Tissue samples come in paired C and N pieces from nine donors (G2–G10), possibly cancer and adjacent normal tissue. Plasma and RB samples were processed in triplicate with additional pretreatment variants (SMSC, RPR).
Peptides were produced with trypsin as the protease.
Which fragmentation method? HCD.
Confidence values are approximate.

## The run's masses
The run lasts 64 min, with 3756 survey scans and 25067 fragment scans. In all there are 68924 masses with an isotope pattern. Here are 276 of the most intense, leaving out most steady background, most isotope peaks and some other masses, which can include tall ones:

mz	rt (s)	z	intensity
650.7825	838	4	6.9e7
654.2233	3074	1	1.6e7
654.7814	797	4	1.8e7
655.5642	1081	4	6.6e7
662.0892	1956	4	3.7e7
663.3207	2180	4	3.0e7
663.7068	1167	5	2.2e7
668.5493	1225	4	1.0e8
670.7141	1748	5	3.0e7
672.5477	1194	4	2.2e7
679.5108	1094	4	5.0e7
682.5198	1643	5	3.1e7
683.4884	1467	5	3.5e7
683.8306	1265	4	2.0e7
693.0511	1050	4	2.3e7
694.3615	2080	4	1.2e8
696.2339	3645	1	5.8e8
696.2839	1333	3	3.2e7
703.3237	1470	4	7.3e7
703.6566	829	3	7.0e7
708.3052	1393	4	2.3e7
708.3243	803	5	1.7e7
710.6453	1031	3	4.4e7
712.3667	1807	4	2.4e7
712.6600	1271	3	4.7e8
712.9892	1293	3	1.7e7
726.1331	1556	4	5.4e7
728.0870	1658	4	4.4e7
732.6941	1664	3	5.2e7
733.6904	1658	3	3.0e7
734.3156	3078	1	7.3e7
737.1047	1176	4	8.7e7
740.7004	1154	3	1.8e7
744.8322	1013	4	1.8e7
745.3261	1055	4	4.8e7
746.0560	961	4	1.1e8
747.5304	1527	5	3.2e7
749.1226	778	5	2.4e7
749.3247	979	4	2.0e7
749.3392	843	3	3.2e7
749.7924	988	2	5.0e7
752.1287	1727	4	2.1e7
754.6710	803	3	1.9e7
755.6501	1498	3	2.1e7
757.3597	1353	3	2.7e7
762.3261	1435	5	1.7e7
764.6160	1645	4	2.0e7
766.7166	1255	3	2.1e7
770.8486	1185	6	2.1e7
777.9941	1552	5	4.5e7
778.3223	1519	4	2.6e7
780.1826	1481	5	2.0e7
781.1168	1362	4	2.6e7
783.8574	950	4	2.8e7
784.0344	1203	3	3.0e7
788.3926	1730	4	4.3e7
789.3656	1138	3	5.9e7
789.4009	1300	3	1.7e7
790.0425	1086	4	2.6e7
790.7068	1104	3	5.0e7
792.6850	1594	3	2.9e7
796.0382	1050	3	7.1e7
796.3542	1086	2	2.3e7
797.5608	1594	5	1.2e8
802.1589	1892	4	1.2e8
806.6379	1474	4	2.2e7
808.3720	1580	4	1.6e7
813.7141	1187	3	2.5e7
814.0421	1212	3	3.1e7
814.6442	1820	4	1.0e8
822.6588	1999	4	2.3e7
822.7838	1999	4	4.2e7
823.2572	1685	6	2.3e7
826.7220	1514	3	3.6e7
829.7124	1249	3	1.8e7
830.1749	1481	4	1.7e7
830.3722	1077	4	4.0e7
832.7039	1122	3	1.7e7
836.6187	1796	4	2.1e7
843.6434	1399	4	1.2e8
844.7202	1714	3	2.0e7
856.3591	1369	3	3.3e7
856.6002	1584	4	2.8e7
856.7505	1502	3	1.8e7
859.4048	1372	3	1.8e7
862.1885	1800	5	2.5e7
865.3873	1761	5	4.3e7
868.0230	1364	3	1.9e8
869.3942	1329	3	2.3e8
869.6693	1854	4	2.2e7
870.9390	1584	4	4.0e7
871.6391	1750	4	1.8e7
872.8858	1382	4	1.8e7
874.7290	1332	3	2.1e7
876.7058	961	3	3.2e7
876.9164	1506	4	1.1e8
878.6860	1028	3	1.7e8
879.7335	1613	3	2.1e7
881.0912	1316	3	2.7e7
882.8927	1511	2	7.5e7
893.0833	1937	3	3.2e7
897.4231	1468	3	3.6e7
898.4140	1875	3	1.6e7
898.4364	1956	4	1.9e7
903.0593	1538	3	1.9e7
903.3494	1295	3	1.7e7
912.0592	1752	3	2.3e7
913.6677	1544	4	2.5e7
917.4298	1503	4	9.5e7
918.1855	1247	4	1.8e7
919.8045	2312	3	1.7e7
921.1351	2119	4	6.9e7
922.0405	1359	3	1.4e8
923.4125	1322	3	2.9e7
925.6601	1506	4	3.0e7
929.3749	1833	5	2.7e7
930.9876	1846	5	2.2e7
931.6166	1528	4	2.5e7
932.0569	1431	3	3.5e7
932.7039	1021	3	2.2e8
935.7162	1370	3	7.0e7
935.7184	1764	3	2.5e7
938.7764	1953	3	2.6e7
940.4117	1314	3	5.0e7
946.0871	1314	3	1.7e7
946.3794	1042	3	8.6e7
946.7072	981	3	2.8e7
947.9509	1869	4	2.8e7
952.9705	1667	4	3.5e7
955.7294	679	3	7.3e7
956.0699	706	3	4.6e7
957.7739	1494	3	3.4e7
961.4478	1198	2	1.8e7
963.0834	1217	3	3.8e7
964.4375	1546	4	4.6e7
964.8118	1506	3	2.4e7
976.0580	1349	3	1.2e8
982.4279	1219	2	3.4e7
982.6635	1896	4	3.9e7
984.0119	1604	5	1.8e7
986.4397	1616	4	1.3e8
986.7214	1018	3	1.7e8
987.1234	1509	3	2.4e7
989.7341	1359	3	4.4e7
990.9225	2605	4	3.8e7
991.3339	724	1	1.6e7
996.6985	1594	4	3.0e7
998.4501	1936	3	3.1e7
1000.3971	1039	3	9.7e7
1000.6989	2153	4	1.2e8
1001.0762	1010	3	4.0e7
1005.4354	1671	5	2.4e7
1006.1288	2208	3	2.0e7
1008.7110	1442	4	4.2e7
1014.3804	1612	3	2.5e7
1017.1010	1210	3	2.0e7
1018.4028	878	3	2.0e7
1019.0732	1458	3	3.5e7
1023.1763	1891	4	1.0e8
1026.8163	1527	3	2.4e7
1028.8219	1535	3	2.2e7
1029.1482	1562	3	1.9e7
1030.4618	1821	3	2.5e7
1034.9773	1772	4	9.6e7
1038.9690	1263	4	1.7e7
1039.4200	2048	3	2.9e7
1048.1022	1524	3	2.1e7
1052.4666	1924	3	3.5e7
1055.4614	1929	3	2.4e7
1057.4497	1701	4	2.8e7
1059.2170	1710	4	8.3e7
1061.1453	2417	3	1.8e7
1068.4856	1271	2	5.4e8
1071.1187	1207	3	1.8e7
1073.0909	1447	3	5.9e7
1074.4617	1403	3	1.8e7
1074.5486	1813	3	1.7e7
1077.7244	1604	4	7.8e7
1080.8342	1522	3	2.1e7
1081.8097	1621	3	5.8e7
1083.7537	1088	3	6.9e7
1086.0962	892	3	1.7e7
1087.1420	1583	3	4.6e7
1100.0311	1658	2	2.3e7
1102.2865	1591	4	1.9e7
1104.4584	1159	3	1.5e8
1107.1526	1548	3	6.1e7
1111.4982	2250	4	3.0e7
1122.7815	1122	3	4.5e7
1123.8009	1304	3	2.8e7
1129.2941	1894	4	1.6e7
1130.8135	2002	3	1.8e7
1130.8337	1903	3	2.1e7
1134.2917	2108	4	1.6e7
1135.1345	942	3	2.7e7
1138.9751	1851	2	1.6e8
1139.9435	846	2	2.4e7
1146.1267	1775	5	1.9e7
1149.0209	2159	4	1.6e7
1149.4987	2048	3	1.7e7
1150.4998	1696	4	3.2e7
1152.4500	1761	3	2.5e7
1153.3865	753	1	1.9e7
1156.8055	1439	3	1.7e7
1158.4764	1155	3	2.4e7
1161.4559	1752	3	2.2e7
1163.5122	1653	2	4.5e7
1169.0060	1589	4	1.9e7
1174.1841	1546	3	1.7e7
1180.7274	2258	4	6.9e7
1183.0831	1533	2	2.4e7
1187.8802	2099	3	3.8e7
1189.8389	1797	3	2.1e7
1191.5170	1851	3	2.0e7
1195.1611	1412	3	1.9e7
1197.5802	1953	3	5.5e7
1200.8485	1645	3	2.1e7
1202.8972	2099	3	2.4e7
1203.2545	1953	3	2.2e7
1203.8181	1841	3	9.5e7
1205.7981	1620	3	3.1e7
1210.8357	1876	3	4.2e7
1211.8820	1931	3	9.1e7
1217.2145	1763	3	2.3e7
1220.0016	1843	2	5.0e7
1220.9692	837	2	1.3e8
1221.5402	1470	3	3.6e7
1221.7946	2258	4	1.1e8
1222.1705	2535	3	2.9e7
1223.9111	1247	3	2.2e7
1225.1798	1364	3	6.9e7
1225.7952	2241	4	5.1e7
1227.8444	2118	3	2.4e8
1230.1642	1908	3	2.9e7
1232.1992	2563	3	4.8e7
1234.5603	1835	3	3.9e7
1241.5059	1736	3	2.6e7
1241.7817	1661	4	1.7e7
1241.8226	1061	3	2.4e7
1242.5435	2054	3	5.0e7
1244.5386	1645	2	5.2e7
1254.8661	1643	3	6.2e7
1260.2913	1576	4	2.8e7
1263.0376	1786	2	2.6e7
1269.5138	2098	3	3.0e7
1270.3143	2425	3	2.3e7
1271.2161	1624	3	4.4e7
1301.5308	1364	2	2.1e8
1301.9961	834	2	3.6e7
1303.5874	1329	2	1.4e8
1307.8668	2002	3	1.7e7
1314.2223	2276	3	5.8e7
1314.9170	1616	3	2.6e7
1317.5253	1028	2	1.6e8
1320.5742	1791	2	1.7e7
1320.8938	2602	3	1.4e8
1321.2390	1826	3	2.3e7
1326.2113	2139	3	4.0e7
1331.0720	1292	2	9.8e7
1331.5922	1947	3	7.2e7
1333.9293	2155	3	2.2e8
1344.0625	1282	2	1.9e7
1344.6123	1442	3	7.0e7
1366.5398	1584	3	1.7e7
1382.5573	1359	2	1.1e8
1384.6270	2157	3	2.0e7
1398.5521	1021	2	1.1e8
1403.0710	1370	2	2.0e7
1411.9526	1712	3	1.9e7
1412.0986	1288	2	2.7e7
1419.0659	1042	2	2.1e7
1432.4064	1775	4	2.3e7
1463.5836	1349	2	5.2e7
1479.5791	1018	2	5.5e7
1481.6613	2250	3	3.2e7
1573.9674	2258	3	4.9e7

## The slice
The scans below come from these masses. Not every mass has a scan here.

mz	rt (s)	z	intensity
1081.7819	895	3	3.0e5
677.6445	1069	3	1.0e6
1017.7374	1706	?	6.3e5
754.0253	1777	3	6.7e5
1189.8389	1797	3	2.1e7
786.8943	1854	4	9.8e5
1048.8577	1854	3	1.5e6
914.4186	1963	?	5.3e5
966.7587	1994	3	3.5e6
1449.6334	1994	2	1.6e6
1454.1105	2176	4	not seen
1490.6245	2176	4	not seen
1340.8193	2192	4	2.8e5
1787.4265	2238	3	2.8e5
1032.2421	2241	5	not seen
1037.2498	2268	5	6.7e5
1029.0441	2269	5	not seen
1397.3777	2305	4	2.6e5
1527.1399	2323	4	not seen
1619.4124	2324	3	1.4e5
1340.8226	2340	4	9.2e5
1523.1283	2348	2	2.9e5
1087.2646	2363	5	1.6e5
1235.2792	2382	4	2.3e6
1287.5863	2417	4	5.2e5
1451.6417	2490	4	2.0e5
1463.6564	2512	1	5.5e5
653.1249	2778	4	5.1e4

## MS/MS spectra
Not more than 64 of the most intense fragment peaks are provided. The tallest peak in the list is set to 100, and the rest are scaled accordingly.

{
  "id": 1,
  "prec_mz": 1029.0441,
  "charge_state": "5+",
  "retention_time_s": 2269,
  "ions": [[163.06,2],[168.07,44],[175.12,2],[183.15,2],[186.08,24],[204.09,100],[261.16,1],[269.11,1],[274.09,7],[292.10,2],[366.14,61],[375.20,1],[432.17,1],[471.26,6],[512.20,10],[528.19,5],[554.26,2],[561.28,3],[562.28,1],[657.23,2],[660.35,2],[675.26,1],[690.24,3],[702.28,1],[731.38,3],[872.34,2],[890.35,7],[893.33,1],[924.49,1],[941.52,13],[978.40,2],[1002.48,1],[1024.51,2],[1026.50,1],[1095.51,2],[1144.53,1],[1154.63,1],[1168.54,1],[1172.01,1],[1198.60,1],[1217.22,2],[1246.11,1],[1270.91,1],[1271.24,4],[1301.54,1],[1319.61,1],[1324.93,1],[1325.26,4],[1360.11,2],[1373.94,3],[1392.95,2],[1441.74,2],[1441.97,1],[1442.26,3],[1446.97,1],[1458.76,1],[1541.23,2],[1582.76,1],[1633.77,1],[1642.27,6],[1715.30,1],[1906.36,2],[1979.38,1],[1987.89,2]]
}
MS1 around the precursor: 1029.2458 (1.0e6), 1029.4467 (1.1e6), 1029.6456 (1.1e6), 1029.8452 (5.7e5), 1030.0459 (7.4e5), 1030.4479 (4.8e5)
Ions assigned: ox HexNAc-2H2O 168.07; ox HexNAc-H2O 186.08; ox HexNAc 204.09; y3 261.16; b2 269.11; ox NeuAc-H2O 274.09; ox NeuAc 292.10; ox HexHexNAc 366.14; y4 375.20; b3 432.17; y9²⁺ 471.26; ox HexHexNAcFuc 512.20; ox Hex2HexNAc 528.19; y5 561.28; ox HexHexNAcNeuAc 657.23; y6 660.35; b5 675.26; y7 731.38; b7-H2O 872.34; b7 890.35; y9-NH3 924.49; y9 941.52; y11 1154.63; Y4³⁺ 1270.91; Y4³⁺ iso1 1271.24; Y5³⁺ 1324.93; Y5³⁺ iso1 1325.26; Y1²⁺ 1642.27; Y1+Fuc²⁺ 1715.30
Peptide matches:
- MHYDQSQPPYYN[+2059.7349]VTAMNVPIAVWNGGK with an M+1 precursor - 90%

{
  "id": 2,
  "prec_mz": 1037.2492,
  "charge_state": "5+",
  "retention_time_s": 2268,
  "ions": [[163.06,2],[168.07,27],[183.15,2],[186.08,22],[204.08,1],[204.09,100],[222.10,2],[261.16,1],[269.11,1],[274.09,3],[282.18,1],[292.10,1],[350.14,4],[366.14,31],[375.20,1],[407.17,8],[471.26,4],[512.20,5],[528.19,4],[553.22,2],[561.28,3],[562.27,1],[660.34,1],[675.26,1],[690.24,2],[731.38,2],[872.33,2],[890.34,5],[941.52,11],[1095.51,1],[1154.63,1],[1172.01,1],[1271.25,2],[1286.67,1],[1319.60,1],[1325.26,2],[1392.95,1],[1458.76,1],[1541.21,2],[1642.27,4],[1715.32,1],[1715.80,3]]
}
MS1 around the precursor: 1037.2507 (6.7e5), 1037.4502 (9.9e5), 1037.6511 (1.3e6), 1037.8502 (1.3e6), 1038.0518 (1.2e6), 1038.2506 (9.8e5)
Ions assigned: nothing assigned
Peptide matches: no confident match

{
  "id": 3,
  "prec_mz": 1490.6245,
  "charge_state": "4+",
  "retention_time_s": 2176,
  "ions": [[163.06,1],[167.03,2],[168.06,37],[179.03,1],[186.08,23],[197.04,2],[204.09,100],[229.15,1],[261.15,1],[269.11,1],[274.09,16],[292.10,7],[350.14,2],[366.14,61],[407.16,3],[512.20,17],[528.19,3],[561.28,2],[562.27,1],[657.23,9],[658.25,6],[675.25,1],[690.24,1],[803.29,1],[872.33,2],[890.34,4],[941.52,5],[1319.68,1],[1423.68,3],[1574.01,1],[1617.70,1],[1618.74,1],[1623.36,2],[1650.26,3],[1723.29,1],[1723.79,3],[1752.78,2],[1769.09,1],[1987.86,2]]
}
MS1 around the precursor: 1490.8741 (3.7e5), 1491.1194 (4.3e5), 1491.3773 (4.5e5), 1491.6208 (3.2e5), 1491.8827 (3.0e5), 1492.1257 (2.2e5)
Ions assigned: nothing assigned
Peptide matches: unidentified

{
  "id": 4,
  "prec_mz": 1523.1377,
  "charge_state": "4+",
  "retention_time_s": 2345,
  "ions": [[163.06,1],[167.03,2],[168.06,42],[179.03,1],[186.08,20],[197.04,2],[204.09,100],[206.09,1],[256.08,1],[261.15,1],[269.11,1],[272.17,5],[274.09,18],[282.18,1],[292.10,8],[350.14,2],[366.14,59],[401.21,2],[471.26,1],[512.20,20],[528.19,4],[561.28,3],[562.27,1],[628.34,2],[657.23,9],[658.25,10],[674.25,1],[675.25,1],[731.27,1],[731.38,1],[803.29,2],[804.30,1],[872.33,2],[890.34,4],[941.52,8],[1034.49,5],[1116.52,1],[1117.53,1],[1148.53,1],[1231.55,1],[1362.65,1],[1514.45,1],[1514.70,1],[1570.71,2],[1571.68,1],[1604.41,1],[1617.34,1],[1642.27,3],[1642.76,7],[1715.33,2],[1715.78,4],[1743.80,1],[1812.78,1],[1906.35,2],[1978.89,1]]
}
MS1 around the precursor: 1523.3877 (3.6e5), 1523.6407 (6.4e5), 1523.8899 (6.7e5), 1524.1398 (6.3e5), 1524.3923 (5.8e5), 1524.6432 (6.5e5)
Ions assigned: nothing assigned
Peptide matches: not identified

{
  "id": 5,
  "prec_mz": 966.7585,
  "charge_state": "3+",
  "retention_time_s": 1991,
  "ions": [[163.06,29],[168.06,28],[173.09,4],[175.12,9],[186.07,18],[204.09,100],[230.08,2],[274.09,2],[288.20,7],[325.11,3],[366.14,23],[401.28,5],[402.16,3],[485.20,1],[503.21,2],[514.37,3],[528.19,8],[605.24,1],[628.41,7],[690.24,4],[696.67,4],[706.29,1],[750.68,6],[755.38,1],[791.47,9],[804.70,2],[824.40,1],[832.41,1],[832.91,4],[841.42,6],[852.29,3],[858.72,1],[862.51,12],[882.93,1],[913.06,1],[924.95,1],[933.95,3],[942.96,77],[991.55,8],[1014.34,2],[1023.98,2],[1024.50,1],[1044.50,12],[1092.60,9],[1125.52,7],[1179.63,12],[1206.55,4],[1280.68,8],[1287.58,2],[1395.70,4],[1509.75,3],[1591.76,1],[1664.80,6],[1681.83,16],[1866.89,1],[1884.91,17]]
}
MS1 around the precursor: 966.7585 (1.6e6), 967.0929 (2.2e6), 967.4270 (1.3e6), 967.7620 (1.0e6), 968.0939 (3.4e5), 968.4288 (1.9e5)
Ions assigned: ox HexNAc-2H2O 168.06; b2 173.09; y1 175.12; ox HexNAc-H2O 186.07; ox HexNAc 204.09; int(ND) 230.08; y2 288.20; ox HexHexNAc 366.14; y3 401.28; b4 402.16; b5-H2O 485.20; b5 503.21; y4 514.37; ox Hex2HexNAc 528.19; y5 628.41; Y2³⁺ 696.67; Y3³⁺ 750.68; y13²⁺ 755.38; y6 791.47; Y4³⁺ 804.70; Y0²⁺ 841.42; Y5³⁺ 858.72; y7 862.51; Y1²⁺ 942.96; y8 991.55; Y2²⁺ 1044.50; y9 1092.60; Y3²⁺ 1125.52; y10 1179.63; Y4²⁺ 1206.55; y11 1280.68; Y5²⁺ 1287.58; y12 1395.70; y13 1509.75; Y0 1681.83; Y1 1884.91
Peptide matches:
- TAN[+1216.4229]DTSTEAYNLLLR - 90%

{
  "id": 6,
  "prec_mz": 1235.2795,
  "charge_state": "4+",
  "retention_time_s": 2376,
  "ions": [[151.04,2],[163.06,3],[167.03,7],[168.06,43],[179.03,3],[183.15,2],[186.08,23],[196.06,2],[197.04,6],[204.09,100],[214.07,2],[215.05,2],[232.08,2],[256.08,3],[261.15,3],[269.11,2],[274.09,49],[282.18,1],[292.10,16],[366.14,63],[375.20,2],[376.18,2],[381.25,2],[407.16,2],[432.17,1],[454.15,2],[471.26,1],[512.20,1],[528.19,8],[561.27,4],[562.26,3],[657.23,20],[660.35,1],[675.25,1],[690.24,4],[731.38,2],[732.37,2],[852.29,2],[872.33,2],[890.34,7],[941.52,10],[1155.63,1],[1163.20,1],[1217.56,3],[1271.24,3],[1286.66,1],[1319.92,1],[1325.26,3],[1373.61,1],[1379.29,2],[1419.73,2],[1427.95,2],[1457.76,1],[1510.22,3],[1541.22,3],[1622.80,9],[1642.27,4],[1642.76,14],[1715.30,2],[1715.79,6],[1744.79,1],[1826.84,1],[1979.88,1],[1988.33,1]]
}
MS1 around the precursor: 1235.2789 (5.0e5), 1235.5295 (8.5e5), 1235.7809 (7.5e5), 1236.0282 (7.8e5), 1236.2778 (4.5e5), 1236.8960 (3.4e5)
Ions assigned: nothing assigned
Peptide matches: no confident match

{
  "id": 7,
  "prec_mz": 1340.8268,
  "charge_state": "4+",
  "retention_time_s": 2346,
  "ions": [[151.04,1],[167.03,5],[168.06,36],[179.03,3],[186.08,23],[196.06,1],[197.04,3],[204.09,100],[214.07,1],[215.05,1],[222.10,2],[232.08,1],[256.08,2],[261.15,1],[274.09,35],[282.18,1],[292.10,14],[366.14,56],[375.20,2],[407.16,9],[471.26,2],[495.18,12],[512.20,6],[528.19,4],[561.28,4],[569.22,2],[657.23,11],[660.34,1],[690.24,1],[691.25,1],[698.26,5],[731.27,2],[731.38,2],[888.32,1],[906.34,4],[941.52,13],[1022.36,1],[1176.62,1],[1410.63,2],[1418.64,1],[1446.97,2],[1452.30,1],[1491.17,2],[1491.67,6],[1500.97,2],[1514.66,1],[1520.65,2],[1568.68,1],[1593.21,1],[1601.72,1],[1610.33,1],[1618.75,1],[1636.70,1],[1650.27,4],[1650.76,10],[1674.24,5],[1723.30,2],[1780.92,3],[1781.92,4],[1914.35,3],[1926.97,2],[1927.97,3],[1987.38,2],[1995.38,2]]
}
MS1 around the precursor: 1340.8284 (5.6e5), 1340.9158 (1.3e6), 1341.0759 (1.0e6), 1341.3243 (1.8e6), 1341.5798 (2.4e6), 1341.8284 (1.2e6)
Ions assigned: nothing assigned
Peptide matches: unidentified

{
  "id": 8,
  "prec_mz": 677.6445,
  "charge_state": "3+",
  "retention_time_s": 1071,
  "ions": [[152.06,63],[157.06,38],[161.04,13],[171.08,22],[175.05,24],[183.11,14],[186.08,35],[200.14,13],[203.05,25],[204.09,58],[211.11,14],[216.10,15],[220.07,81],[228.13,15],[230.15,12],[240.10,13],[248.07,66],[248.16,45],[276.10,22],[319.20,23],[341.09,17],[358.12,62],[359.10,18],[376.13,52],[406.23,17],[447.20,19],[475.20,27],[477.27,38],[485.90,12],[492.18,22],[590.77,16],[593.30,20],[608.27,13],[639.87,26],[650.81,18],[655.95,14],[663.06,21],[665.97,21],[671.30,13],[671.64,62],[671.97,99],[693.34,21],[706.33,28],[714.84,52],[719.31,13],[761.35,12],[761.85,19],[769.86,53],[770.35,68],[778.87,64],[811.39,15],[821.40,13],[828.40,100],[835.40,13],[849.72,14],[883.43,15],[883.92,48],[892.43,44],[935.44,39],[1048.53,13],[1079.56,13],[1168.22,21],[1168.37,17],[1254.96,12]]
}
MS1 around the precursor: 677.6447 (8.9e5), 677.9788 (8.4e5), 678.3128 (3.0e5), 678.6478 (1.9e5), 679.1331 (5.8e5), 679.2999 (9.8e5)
Ions assigned: int(QV-CO) 200.14; int(SQ) 216.10; a2 220.07; int(QV) 228.13; y2-H2O 230.15; b2 248.07; y2 248.16; y3 319.20; b3-H2O 358.12; b3-NH3 359.10; b3 376.13; y4 406.23; a4 447.20; b4 475.20; y5 477.27; y11²⁺ 593.30; y12²⁺ 650.81; parent-H2O³⁺ 671.64; parent-NH3³⁺ 671.97; y7 693.34; y13-NH3²⁺ 706.33; y13²⁺ 714.84; y14-H2O²⁺ 769.86; y14-NH3²⁺ 770.35; y14²⁺ 778.87; y8 821.40; y15²⁺ 828.40; y16-H2O²⁺ 883.43; y16-NH3²⁺ 883.92; y16²⁺ 892.43; y9 935.44; y10 1048.53
Peptide matches:
- C[+57.0215]SQVQQDHLNQTDASATK - 99%

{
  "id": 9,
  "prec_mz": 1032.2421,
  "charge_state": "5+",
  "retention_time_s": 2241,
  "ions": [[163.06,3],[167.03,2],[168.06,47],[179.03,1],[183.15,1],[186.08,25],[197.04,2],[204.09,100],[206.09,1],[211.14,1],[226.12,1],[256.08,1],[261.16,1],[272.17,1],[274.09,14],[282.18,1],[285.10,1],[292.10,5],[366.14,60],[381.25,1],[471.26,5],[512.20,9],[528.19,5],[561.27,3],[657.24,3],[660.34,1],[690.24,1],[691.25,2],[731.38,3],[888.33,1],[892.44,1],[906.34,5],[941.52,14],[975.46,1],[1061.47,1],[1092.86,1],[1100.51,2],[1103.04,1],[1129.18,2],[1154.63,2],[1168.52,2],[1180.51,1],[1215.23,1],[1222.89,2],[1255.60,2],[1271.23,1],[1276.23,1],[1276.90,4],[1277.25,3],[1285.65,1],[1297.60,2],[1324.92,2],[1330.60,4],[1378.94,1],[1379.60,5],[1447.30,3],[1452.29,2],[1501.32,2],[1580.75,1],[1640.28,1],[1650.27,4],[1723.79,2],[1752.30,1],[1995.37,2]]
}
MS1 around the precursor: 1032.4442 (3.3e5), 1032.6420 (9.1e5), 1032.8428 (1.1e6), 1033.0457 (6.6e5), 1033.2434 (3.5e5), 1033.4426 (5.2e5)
Ions assigned: ox HexNAc-2H2O 168.06; int(PI-CO) 183.15; ox HexNAc-H2O 186.08; ox HexNAc 204.09; int(PI) 211.14; int(QP) 226.12; y3 261.16; ox NeuAc-H2O 274.09; int(PIA) 282.18; b2 285.10; ox NeuAc 292.10; ox HexHexNAc 366.14; int(VPIA) 381.25; y9²⁺ 471.26; ox HexHexNAcFuc 512.20; ox Hex2HexNAc 528.19; y5 561.27; ox HexHexNAcNeuAc 657.24; y6 660.34; b5 691.25; y7 731.38; b7-H2O 888.33; b7 906.34; y9 941.52; Y1³⁺ 1100.51; y11 1154.63; Y4³⁺ 1276.23
Peptide matches:
- M[+15.9949]HYDQSQPPYYN[+2059.7349]VTAMNVPIAVWNGGK with an M+1 precursor - 90%

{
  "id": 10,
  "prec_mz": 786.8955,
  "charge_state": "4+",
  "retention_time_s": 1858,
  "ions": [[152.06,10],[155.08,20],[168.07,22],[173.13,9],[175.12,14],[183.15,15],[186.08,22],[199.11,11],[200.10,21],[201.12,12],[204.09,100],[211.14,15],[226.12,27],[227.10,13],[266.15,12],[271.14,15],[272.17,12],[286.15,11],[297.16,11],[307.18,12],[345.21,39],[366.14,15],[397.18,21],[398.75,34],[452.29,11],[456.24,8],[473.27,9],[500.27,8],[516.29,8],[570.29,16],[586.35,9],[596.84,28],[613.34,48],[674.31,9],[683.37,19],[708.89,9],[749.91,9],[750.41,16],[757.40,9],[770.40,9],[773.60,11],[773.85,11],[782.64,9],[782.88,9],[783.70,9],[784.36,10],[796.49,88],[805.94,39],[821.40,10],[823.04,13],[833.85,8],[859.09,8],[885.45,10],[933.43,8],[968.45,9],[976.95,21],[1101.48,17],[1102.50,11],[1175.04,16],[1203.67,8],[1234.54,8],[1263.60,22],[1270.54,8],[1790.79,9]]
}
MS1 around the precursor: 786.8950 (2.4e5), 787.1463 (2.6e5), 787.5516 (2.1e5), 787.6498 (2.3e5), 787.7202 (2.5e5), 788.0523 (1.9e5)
Ions assigned: b3 200.10; b4 271.14; y3 345.21; int(PGGGQ) 397.18; y7²⁺ 398.75; int(QPLL) 452.29; y4-NH3 456.24; y4 473.27; b7 570.29; y5 586.35; y12²⁺ 596.84; b8 683.37; b9 770.40; parent-NH3⁴⁺ 782.64; y7 796.49; y25³⁺ 821.40; y26³⁺ 859.09; b20²⁺ 933.43; b21-NH3²⁺ 968.45; b21²⁺ 976.95; b25-NH3²⁺ 1102.50; b26²⁺ 1175.04
Peptide matches:
- GAAAADLLSSSPESQHGGTQSPGGGQPLLQPTK - 90%

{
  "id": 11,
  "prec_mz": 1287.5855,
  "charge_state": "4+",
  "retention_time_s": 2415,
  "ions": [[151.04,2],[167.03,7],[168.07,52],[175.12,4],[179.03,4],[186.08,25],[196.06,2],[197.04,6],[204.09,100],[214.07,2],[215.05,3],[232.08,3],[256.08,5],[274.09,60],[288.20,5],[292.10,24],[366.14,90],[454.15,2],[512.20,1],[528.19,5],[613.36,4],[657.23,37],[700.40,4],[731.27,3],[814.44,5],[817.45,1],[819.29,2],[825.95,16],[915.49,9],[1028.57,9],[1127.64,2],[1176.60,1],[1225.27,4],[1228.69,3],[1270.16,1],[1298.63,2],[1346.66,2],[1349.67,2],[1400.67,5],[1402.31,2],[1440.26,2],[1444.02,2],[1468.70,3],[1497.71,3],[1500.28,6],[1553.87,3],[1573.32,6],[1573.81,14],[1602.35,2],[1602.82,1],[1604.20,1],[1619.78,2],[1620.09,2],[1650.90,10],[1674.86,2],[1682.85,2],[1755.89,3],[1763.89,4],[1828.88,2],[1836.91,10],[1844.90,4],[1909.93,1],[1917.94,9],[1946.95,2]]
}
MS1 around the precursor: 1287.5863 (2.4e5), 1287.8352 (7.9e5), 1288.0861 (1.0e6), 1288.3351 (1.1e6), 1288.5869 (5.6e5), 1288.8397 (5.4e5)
Ions assigned: ox HexNAc-2H2O 168.07; y1 175.12; ox HexNAc-H2O 186.08; ox HexNAc 204.09; ox NeuAc-H2O 274.09; y2 288.20; ox NeuAc 292.10; ox HexHexNAc 366.14; ox HexHexNAcFuc 512.20; ox Hex2HexNAc 528.19; y5 613.36; ox HexHexNAcNeuAc 657.23; y6 700.40; y7 814.44; y15-NH3²⁺ 817.45; y15²⁺ 825.95; y8 915.49; y9 1028.57; y10 1127.64; y11 1228.69; Y1²⁺ 1500.28; Y1+Fuc²⁺ 1573.32; Y1+Fuc²⁺ iso1 1573.81; y15 1650.90; Y2+Fuc²⁺ 1674.86; Y3²⁺ 1682.85; Y5²⁺ 1844.90
Peptide matches:
- RSN[+2350.8304]YTPITNVPPEVTVLTNSPVELR - 90%

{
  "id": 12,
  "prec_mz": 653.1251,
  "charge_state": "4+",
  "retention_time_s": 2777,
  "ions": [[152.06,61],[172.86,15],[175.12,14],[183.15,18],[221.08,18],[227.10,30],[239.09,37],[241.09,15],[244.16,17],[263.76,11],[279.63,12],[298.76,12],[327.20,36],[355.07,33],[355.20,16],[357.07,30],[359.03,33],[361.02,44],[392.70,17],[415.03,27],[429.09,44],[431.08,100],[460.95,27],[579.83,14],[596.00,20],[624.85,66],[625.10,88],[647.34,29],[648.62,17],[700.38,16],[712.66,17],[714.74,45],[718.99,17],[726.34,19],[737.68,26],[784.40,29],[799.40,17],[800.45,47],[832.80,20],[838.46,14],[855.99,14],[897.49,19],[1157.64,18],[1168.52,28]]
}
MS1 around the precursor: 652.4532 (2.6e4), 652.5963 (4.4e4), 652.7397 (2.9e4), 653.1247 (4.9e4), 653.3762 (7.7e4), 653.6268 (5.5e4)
Ions assigned: y1 175.12; a2 183.15; a4 327.20; b4 355.20; y7²⁺ 392.70; y22⁴⁺ 624.85; y22⁴⁺ iso1 625.10; y6 647.34; parent-H2O⁴⁺ 648.62; y18³⁺ 714.74; y7 784.40; y21³⁺ 800.45; y22³⁺ 832.80; y8 897.49; y10 1157.64
Peptide matches:
- IPSGLPELKYLQIIFLHSNSIAR - 90%

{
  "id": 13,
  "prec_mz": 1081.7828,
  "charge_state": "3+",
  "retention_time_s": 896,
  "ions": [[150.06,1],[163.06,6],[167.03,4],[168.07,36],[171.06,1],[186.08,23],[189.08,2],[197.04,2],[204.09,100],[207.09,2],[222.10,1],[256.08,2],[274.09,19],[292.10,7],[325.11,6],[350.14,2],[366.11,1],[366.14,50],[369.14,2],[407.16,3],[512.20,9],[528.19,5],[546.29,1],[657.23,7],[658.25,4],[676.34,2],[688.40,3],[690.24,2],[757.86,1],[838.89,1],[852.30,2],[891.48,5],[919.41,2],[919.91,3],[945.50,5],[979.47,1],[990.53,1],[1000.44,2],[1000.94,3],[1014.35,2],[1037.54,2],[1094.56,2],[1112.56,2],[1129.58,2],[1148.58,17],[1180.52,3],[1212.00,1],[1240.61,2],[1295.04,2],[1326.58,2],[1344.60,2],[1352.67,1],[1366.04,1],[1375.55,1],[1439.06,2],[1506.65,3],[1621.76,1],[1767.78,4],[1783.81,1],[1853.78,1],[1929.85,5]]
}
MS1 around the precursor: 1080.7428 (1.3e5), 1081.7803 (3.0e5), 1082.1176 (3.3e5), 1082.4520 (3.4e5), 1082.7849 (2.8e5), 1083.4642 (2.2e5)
Ions assigned: nothing assigned
Peptide matches: not identified

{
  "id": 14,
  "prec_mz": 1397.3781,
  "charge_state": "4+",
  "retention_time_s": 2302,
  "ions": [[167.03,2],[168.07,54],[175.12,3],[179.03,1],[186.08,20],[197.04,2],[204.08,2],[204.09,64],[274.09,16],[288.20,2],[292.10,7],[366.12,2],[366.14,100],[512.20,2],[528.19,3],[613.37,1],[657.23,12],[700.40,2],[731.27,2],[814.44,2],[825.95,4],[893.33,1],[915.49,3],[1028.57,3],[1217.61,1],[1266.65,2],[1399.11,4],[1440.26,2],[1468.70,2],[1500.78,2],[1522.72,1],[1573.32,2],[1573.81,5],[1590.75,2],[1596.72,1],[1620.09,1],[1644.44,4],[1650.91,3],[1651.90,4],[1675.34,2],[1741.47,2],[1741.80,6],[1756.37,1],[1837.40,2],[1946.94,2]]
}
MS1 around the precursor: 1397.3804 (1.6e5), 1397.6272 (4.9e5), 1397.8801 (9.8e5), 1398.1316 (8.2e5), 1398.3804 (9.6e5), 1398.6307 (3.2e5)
Ions assigned: nothing assigned
Peptide matches: unknown

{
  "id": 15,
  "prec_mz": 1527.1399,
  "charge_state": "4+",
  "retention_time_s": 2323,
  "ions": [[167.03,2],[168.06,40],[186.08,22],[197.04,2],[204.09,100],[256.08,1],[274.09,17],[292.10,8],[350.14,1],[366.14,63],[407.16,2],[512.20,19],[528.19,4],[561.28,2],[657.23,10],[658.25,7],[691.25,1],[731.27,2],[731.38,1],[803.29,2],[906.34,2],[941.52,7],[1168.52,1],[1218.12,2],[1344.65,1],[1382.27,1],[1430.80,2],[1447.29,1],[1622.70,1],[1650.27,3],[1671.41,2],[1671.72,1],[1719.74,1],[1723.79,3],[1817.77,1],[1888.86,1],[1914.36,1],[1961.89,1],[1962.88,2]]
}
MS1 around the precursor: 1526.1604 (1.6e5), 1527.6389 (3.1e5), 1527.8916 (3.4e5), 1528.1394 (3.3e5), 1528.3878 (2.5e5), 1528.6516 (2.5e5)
Ions assigned: nothing assigned
Peptide matches: not identified

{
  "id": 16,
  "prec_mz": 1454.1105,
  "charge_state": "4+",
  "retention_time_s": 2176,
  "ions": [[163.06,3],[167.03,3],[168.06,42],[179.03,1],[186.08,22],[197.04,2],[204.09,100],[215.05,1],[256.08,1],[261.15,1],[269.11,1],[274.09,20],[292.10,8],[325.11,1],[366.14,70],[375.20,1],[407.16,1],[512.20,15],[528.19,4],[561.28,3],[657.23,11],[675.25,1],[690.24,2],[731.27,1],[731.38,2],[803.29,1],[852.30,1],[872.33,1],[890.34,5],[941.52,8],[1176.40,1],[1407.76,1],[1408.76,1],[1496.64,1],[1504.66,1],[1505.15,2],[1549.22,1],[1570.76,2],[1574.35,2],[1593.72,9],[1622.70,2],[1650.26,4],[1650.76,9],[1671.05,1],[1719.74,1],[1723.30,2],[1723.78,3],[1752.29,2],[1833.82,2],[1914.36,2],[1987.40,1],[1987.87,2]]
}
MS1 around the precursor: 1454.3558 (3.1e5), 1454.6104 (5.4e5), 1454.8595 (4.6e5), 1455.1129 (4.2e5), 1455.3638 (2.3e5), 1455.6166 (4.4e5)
Ions assigned: ox HexNAc-2H2O 168.06; ox HexNAc-H2O 186.08; ox HexNAc 204.09; y3 261.15; b2 269.11; ox NeuAc-H2O 274.09; ox NeuAc 292.10; ox HexHexNAc 366.14; y4 375.20; ox HexHexNAcFuc 512.20; ox Hex2HexNAc 528.19; y5 561.28; ox HexHexNAcNeuAc 657.23; b5 675.25; y7 731.38; b7-H2O 872.33; b7 890.34; y9 941.52; Y1²⁺ 1650.26; Y1²⁺ iso1 1650.76; Y1+Fuc²⁺ 1723.30
Peptide matches:
- MHYDQSQPPYYN[+2715.9626]VTAM[+15.9949]NVPIAVWNGGK with an M+1 precursor - 90%

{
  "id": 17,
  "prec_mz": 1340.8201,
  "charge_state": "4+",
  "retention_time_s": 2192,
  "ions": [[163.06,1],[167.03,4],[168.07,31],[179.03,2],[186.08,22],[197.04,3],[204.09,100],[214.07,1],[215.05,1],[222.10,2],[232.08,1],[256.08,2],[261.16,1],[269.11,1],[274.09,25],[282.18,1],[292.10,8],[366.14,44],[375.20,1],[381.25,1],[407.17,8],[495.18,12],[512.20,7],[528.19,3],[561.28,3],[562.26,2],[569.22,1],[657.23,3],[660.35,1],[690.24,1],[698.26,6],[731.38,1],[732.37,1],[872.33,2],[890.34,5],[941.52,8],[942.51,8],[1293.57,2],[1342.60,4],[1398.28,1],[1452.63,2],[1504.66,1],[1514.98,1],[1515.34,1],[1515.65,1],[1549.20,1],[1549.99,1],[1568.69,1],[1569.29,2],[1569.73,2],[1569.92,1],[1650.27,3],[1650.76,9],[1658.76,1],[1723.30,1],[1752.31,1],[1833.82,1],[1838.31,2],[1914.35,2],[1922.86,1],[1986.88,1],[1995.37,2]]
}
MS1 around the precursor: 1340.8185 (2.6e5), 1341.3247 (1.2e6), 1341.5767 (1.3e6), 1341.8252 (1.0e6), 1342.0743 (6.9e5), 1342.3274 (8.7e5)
Ions assigned: nothing assigned
Peptide matches: none found

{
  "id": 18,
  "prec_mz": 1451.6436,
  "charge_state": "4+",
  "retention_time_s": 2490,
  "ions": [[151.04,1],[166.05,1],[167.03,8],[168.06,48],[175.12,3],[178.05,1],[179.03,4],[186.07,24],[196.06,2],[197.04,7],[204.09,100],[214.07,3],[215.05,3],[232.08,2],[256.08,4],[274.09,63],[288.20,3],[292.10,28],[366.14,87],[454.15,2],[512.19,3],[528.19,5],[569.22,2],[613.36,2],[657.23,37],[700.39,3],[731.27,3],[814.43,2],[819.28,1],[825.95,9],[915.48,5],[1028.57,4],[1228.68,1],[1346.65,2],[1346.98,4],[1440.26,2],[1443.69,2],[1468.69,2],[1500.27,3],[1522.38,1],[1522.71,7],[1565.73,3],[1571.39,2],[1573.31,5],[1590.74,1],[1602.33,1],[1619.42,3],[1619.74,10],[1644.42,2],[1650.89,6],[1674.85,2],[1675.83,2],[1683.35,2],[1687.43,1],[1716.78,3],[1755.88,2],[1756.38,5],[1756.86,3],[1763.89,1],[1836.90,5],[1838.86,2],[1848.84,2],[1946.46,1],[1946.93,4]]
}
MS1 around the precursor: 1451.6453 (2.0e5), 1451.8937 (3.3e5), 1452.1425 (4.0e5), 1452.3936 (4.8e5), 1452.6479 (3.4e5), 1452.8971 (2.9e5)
Ions assigned: ox HexNAc-2H2O 168.06; y1 175.12; ox HexNAc-H2O 186.07; ox HexNAc 204.09; ox NeuAc-H2O 274.09; y2 288.20; ox NeuAc 292.10; ox HexHexNAc 366.14; ox HexHexNAcFuc 512.19; ox Hex2HexNAc 528.19; y5 613.36; ox HexHexNAcNeuAc 657.23; y6 700.39; y7 814.43; y15²⁺ 825.95; y8 915.48; y9 1028.57; y11 1228.68; Y1²⁺ 1500.27; Y1+Fuc²⁺ 1573.31; y15 1650.89; Y2+Fuc²⁺ 1674.85
Peptide matches:
- RSN[+3007.0580]YTPITNVPPEVTVLTNSPVELR - 90%

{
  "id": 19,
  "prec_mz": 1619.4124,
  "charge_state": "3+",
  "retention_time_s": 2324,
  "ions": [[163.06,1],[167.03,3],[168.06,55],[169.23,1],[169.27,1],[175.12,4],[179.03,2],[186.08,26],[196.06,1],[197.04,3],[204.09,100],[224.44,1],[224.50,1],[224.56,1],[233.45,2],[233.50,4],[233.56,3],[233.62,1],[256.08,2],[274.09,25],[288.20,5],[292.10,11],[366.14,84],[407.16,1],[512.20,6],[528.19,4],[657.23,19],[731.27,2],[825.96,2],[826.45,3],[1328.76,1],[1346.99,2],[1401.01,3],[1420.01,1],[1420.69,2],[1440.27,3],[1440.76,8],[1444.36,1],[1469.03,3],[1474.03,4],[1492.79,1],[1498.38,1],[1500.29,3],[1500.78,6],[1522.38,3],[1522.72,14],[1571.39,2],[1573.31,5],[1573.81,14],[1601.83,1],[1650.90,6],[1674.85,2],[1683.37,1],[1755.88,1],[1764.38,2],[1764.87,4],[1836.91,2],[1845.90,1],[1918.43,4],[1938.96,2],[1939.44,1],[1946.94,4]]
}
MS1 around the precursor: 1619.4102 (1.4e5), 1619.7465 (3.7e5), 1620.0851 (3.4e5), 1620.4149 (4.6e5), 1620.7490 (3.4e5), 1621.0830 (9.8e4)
Ions assigned: nothing assigned
Peptide matches: no confident match

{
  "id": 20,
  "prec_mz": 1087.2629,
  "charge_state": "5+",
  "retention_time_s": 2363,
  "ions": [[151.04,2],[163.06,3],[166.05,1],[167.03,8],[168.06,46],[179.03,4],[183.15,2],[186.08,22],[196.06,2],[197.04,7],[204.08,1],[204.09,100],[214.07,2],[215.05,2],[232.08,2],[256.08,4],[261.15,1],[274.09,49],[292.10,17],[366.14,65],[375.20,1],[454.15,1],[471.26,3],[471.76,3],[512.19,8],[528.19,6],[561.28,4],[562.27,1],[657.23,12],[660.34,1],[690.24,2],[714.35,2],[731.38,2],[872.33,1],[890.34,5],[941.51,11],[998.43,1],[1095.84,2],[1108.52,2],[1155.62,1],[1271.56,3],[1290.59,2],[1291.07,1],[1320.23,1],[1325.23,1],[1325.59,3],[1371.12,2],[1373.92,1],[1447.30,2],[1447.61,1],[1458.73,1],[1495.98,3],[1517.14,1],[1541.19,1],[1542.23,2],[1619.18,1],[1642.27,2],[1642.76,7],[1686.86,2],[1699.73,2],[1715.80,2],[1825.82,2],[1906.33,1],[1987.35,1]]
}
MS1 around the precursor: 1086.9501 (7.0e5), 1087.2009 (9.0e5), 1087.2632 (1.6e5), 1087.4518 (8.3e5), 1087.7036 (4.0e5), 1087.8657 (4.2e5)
Ions assigned: nothing assigned
Peptide matches: no peptide assigned

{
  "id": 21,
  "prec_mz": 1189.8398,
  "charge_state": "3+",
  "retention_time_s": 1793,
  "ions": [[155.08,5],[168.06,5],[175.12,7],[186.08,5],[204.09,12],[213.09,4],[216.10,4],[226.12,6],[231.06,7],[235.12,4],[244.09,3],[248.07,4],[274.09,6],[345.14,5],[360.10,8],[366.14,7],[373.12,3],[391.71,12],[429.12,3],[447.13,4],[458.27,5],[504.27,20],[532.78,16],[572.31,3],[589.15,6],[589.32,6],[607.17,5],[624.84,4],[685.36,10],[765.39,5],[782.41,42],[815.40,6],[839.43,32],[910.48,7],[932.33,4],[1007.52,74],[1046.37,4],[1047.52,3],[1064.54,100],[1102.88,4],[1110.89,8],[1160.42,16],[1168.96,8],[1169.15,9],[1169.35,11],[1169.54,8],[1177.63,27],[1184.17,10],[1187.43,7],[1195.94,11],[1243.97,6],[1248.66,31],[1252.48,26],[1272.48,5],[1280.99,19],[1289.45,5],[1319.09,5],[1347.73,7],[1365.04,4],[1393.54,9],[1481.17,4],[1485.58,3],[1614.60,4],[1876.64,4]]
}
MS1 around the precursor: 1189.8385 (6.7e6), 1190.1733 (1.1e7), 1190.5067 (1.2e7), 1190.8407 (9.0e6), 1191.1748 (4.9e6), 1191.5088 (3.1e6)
Ions assigned: nothing assigned
Peptide matches: no confident match

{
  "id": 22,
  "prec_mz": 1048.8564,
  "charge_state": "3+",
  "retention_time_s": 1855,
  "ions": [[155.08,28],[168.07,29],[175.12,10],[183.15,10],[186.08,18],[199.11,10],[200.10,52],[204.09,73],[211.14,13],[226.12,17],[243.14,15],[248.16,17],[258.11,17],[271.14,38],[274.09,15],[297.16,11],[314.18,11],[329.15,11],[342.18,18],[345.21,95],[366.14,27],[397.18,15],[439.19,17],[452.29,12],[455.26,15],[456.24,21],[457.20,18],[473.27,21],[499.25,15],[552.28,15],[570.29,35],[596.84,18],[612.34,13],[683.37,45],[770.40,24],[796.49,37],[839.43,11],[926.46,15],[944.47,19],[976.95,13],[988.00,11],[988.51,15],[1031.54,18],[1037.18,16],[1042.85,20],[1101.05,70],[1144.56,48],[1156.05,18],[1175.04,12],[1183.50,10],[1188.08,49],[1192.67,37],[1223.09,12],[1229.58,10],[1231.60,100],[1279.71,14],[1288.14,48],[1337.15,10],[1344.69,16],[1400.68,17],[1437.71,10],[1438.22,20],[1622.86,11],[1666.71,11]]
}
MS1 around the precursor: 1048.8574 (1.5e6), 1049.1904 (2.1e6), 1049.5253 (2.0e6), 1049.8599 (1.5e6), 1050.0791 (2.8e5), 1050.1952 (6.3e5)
Same neutral mass as scan 10, in a different charge state and at about the same time. The peaks in common include scan 10's b8, b9, b21²⁺, b26²⁺, y3, y4, y7 and y12²⁺.
Ions assigned: int(PG) 155.08; int(PL-CO) 183.15; int(PT) 199.11; b3 200.10; int(PL) 211.14; int(QP) 226.12; a4 243.14; y2 248.16; int(AAD) 258.11; b4 271.14; a5 314.18; int(AAAD) 329.15; b5 342.18; y3 345.21; int(PGGGQ) 397.18; b6-H2O 439.19; int(QPLL) 452.29; y4-H2O 455.26; y4-NH3 456.24; b6 457.20; y4 473.27; b7-H2O 552.28; b7 570.29; y12²⁺ 596.84; b8 683.37; b9 770.40; y7 796.49; b10-H2O 839.43; b11-H2O 926.46; b11 944.47; b21²⁺ 976.95; y20²⁺ 988.00; y20²⁺ iso1 988.51; parent-H2O³⁺ 1042.85; y22²⁺ 1101.05; y23²⁺ 1144.56; b26²⁺ 1175.04; y24²⁺ 1188.08; y12 1192.67; y25-NH3²⁺ 1223.09; y25²⁺ 1231.60; y26²⁺ 1288.14; y27²⁺ 1344.69; b30²⁺ 1400.68; y29²⁺ 1437.71; y29²⁺ iso1 1438.22; y17 1622.86
Peptide matches:
- GAAAADLLSSSPESQHGGTQSPGGGQPLLQPTK - 99%

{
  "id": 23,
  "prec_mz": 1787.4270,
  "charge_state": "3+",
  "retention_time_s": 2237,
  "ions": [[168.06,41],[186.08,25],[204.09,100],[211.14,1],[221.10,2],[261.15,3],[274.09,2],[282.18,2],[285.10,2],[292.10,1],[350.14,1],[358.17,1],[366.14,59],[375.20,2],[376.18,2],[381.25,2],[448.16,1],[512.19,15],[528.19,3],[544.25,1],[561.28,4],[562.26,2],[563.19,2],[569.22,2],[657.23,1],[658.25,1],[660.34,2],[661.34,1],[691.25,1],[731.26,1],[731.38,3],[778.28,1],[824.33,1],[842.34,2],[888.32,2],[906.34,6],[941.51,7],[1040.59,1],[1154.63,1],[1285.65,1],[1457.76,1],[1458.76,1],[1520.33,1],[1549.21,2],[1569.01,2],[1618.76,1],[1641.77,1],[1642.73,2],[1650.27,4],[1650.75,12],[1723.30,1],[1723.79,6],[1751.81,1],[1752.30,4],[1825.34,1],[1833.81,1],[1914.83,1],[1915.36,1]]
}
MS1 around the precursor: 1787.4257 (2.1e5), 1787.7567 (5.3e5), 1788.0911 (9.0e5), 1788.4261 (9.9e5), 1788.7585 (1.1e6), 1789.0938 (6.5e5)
Ions assigned: nothing assigned
Peptide matches: no peptide assigned

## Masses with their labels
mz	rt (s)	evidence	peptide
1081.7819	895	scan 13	unknown
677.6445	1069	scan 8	C[+57.0215]SQVQQDHLNQTDASATK
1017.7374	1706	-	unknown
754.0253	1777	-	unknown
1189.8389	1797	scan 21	unknown
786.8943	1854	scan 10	GAAAADLLSSSPESQHGGTQSPGGGQPLLQPTK
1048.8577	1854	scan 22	GAAAADLLSSSPESQHGGTQSPGGGQPLLQPTK
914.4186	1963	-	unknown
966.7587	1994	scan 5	TAN[+1216.4229]DTSTEAYNLLLR
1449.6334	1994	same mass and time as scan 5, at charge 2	TAN[+1216.4229]DTSTEAYNLLLR
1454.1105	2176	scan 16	MHYDQSQPPYYN[+2715.9626]VTAM[+15.9949]NVPIAVWNGGK with an M+1 precursor
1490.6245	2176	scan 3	unknown
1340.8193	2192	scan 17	unknown
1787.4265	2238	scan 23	unknown
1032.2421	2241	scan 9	M[+15.9949]HYDQSQPPYYN[+2059.7349]VTAMNVPIAVWNGGK with an M+1 precursor
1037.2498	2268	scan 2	unknown
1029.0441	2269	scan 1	MHYDQSQPPYYN[+2059.7349]VTAMNVPIAVWNGGK with an M+1 precursor
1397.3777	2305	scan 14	unknown
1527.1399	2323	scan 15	unknown
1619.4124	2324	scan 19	unknown
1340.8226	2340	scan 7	unknown
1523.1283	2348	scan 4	unknown
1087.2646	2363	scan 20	unknown
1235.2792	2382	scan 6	unknown
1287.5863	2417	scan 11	RSN[+2350.8304]YTPITNVPPEVTVLTNSPVELR
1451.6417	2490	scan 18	RSN[+3007.0580]YTPITNVPPEVTVLTNSPVELR
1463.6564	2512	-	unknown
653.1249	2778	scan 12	IPSGLPELKYLQIIFLHSNSIAR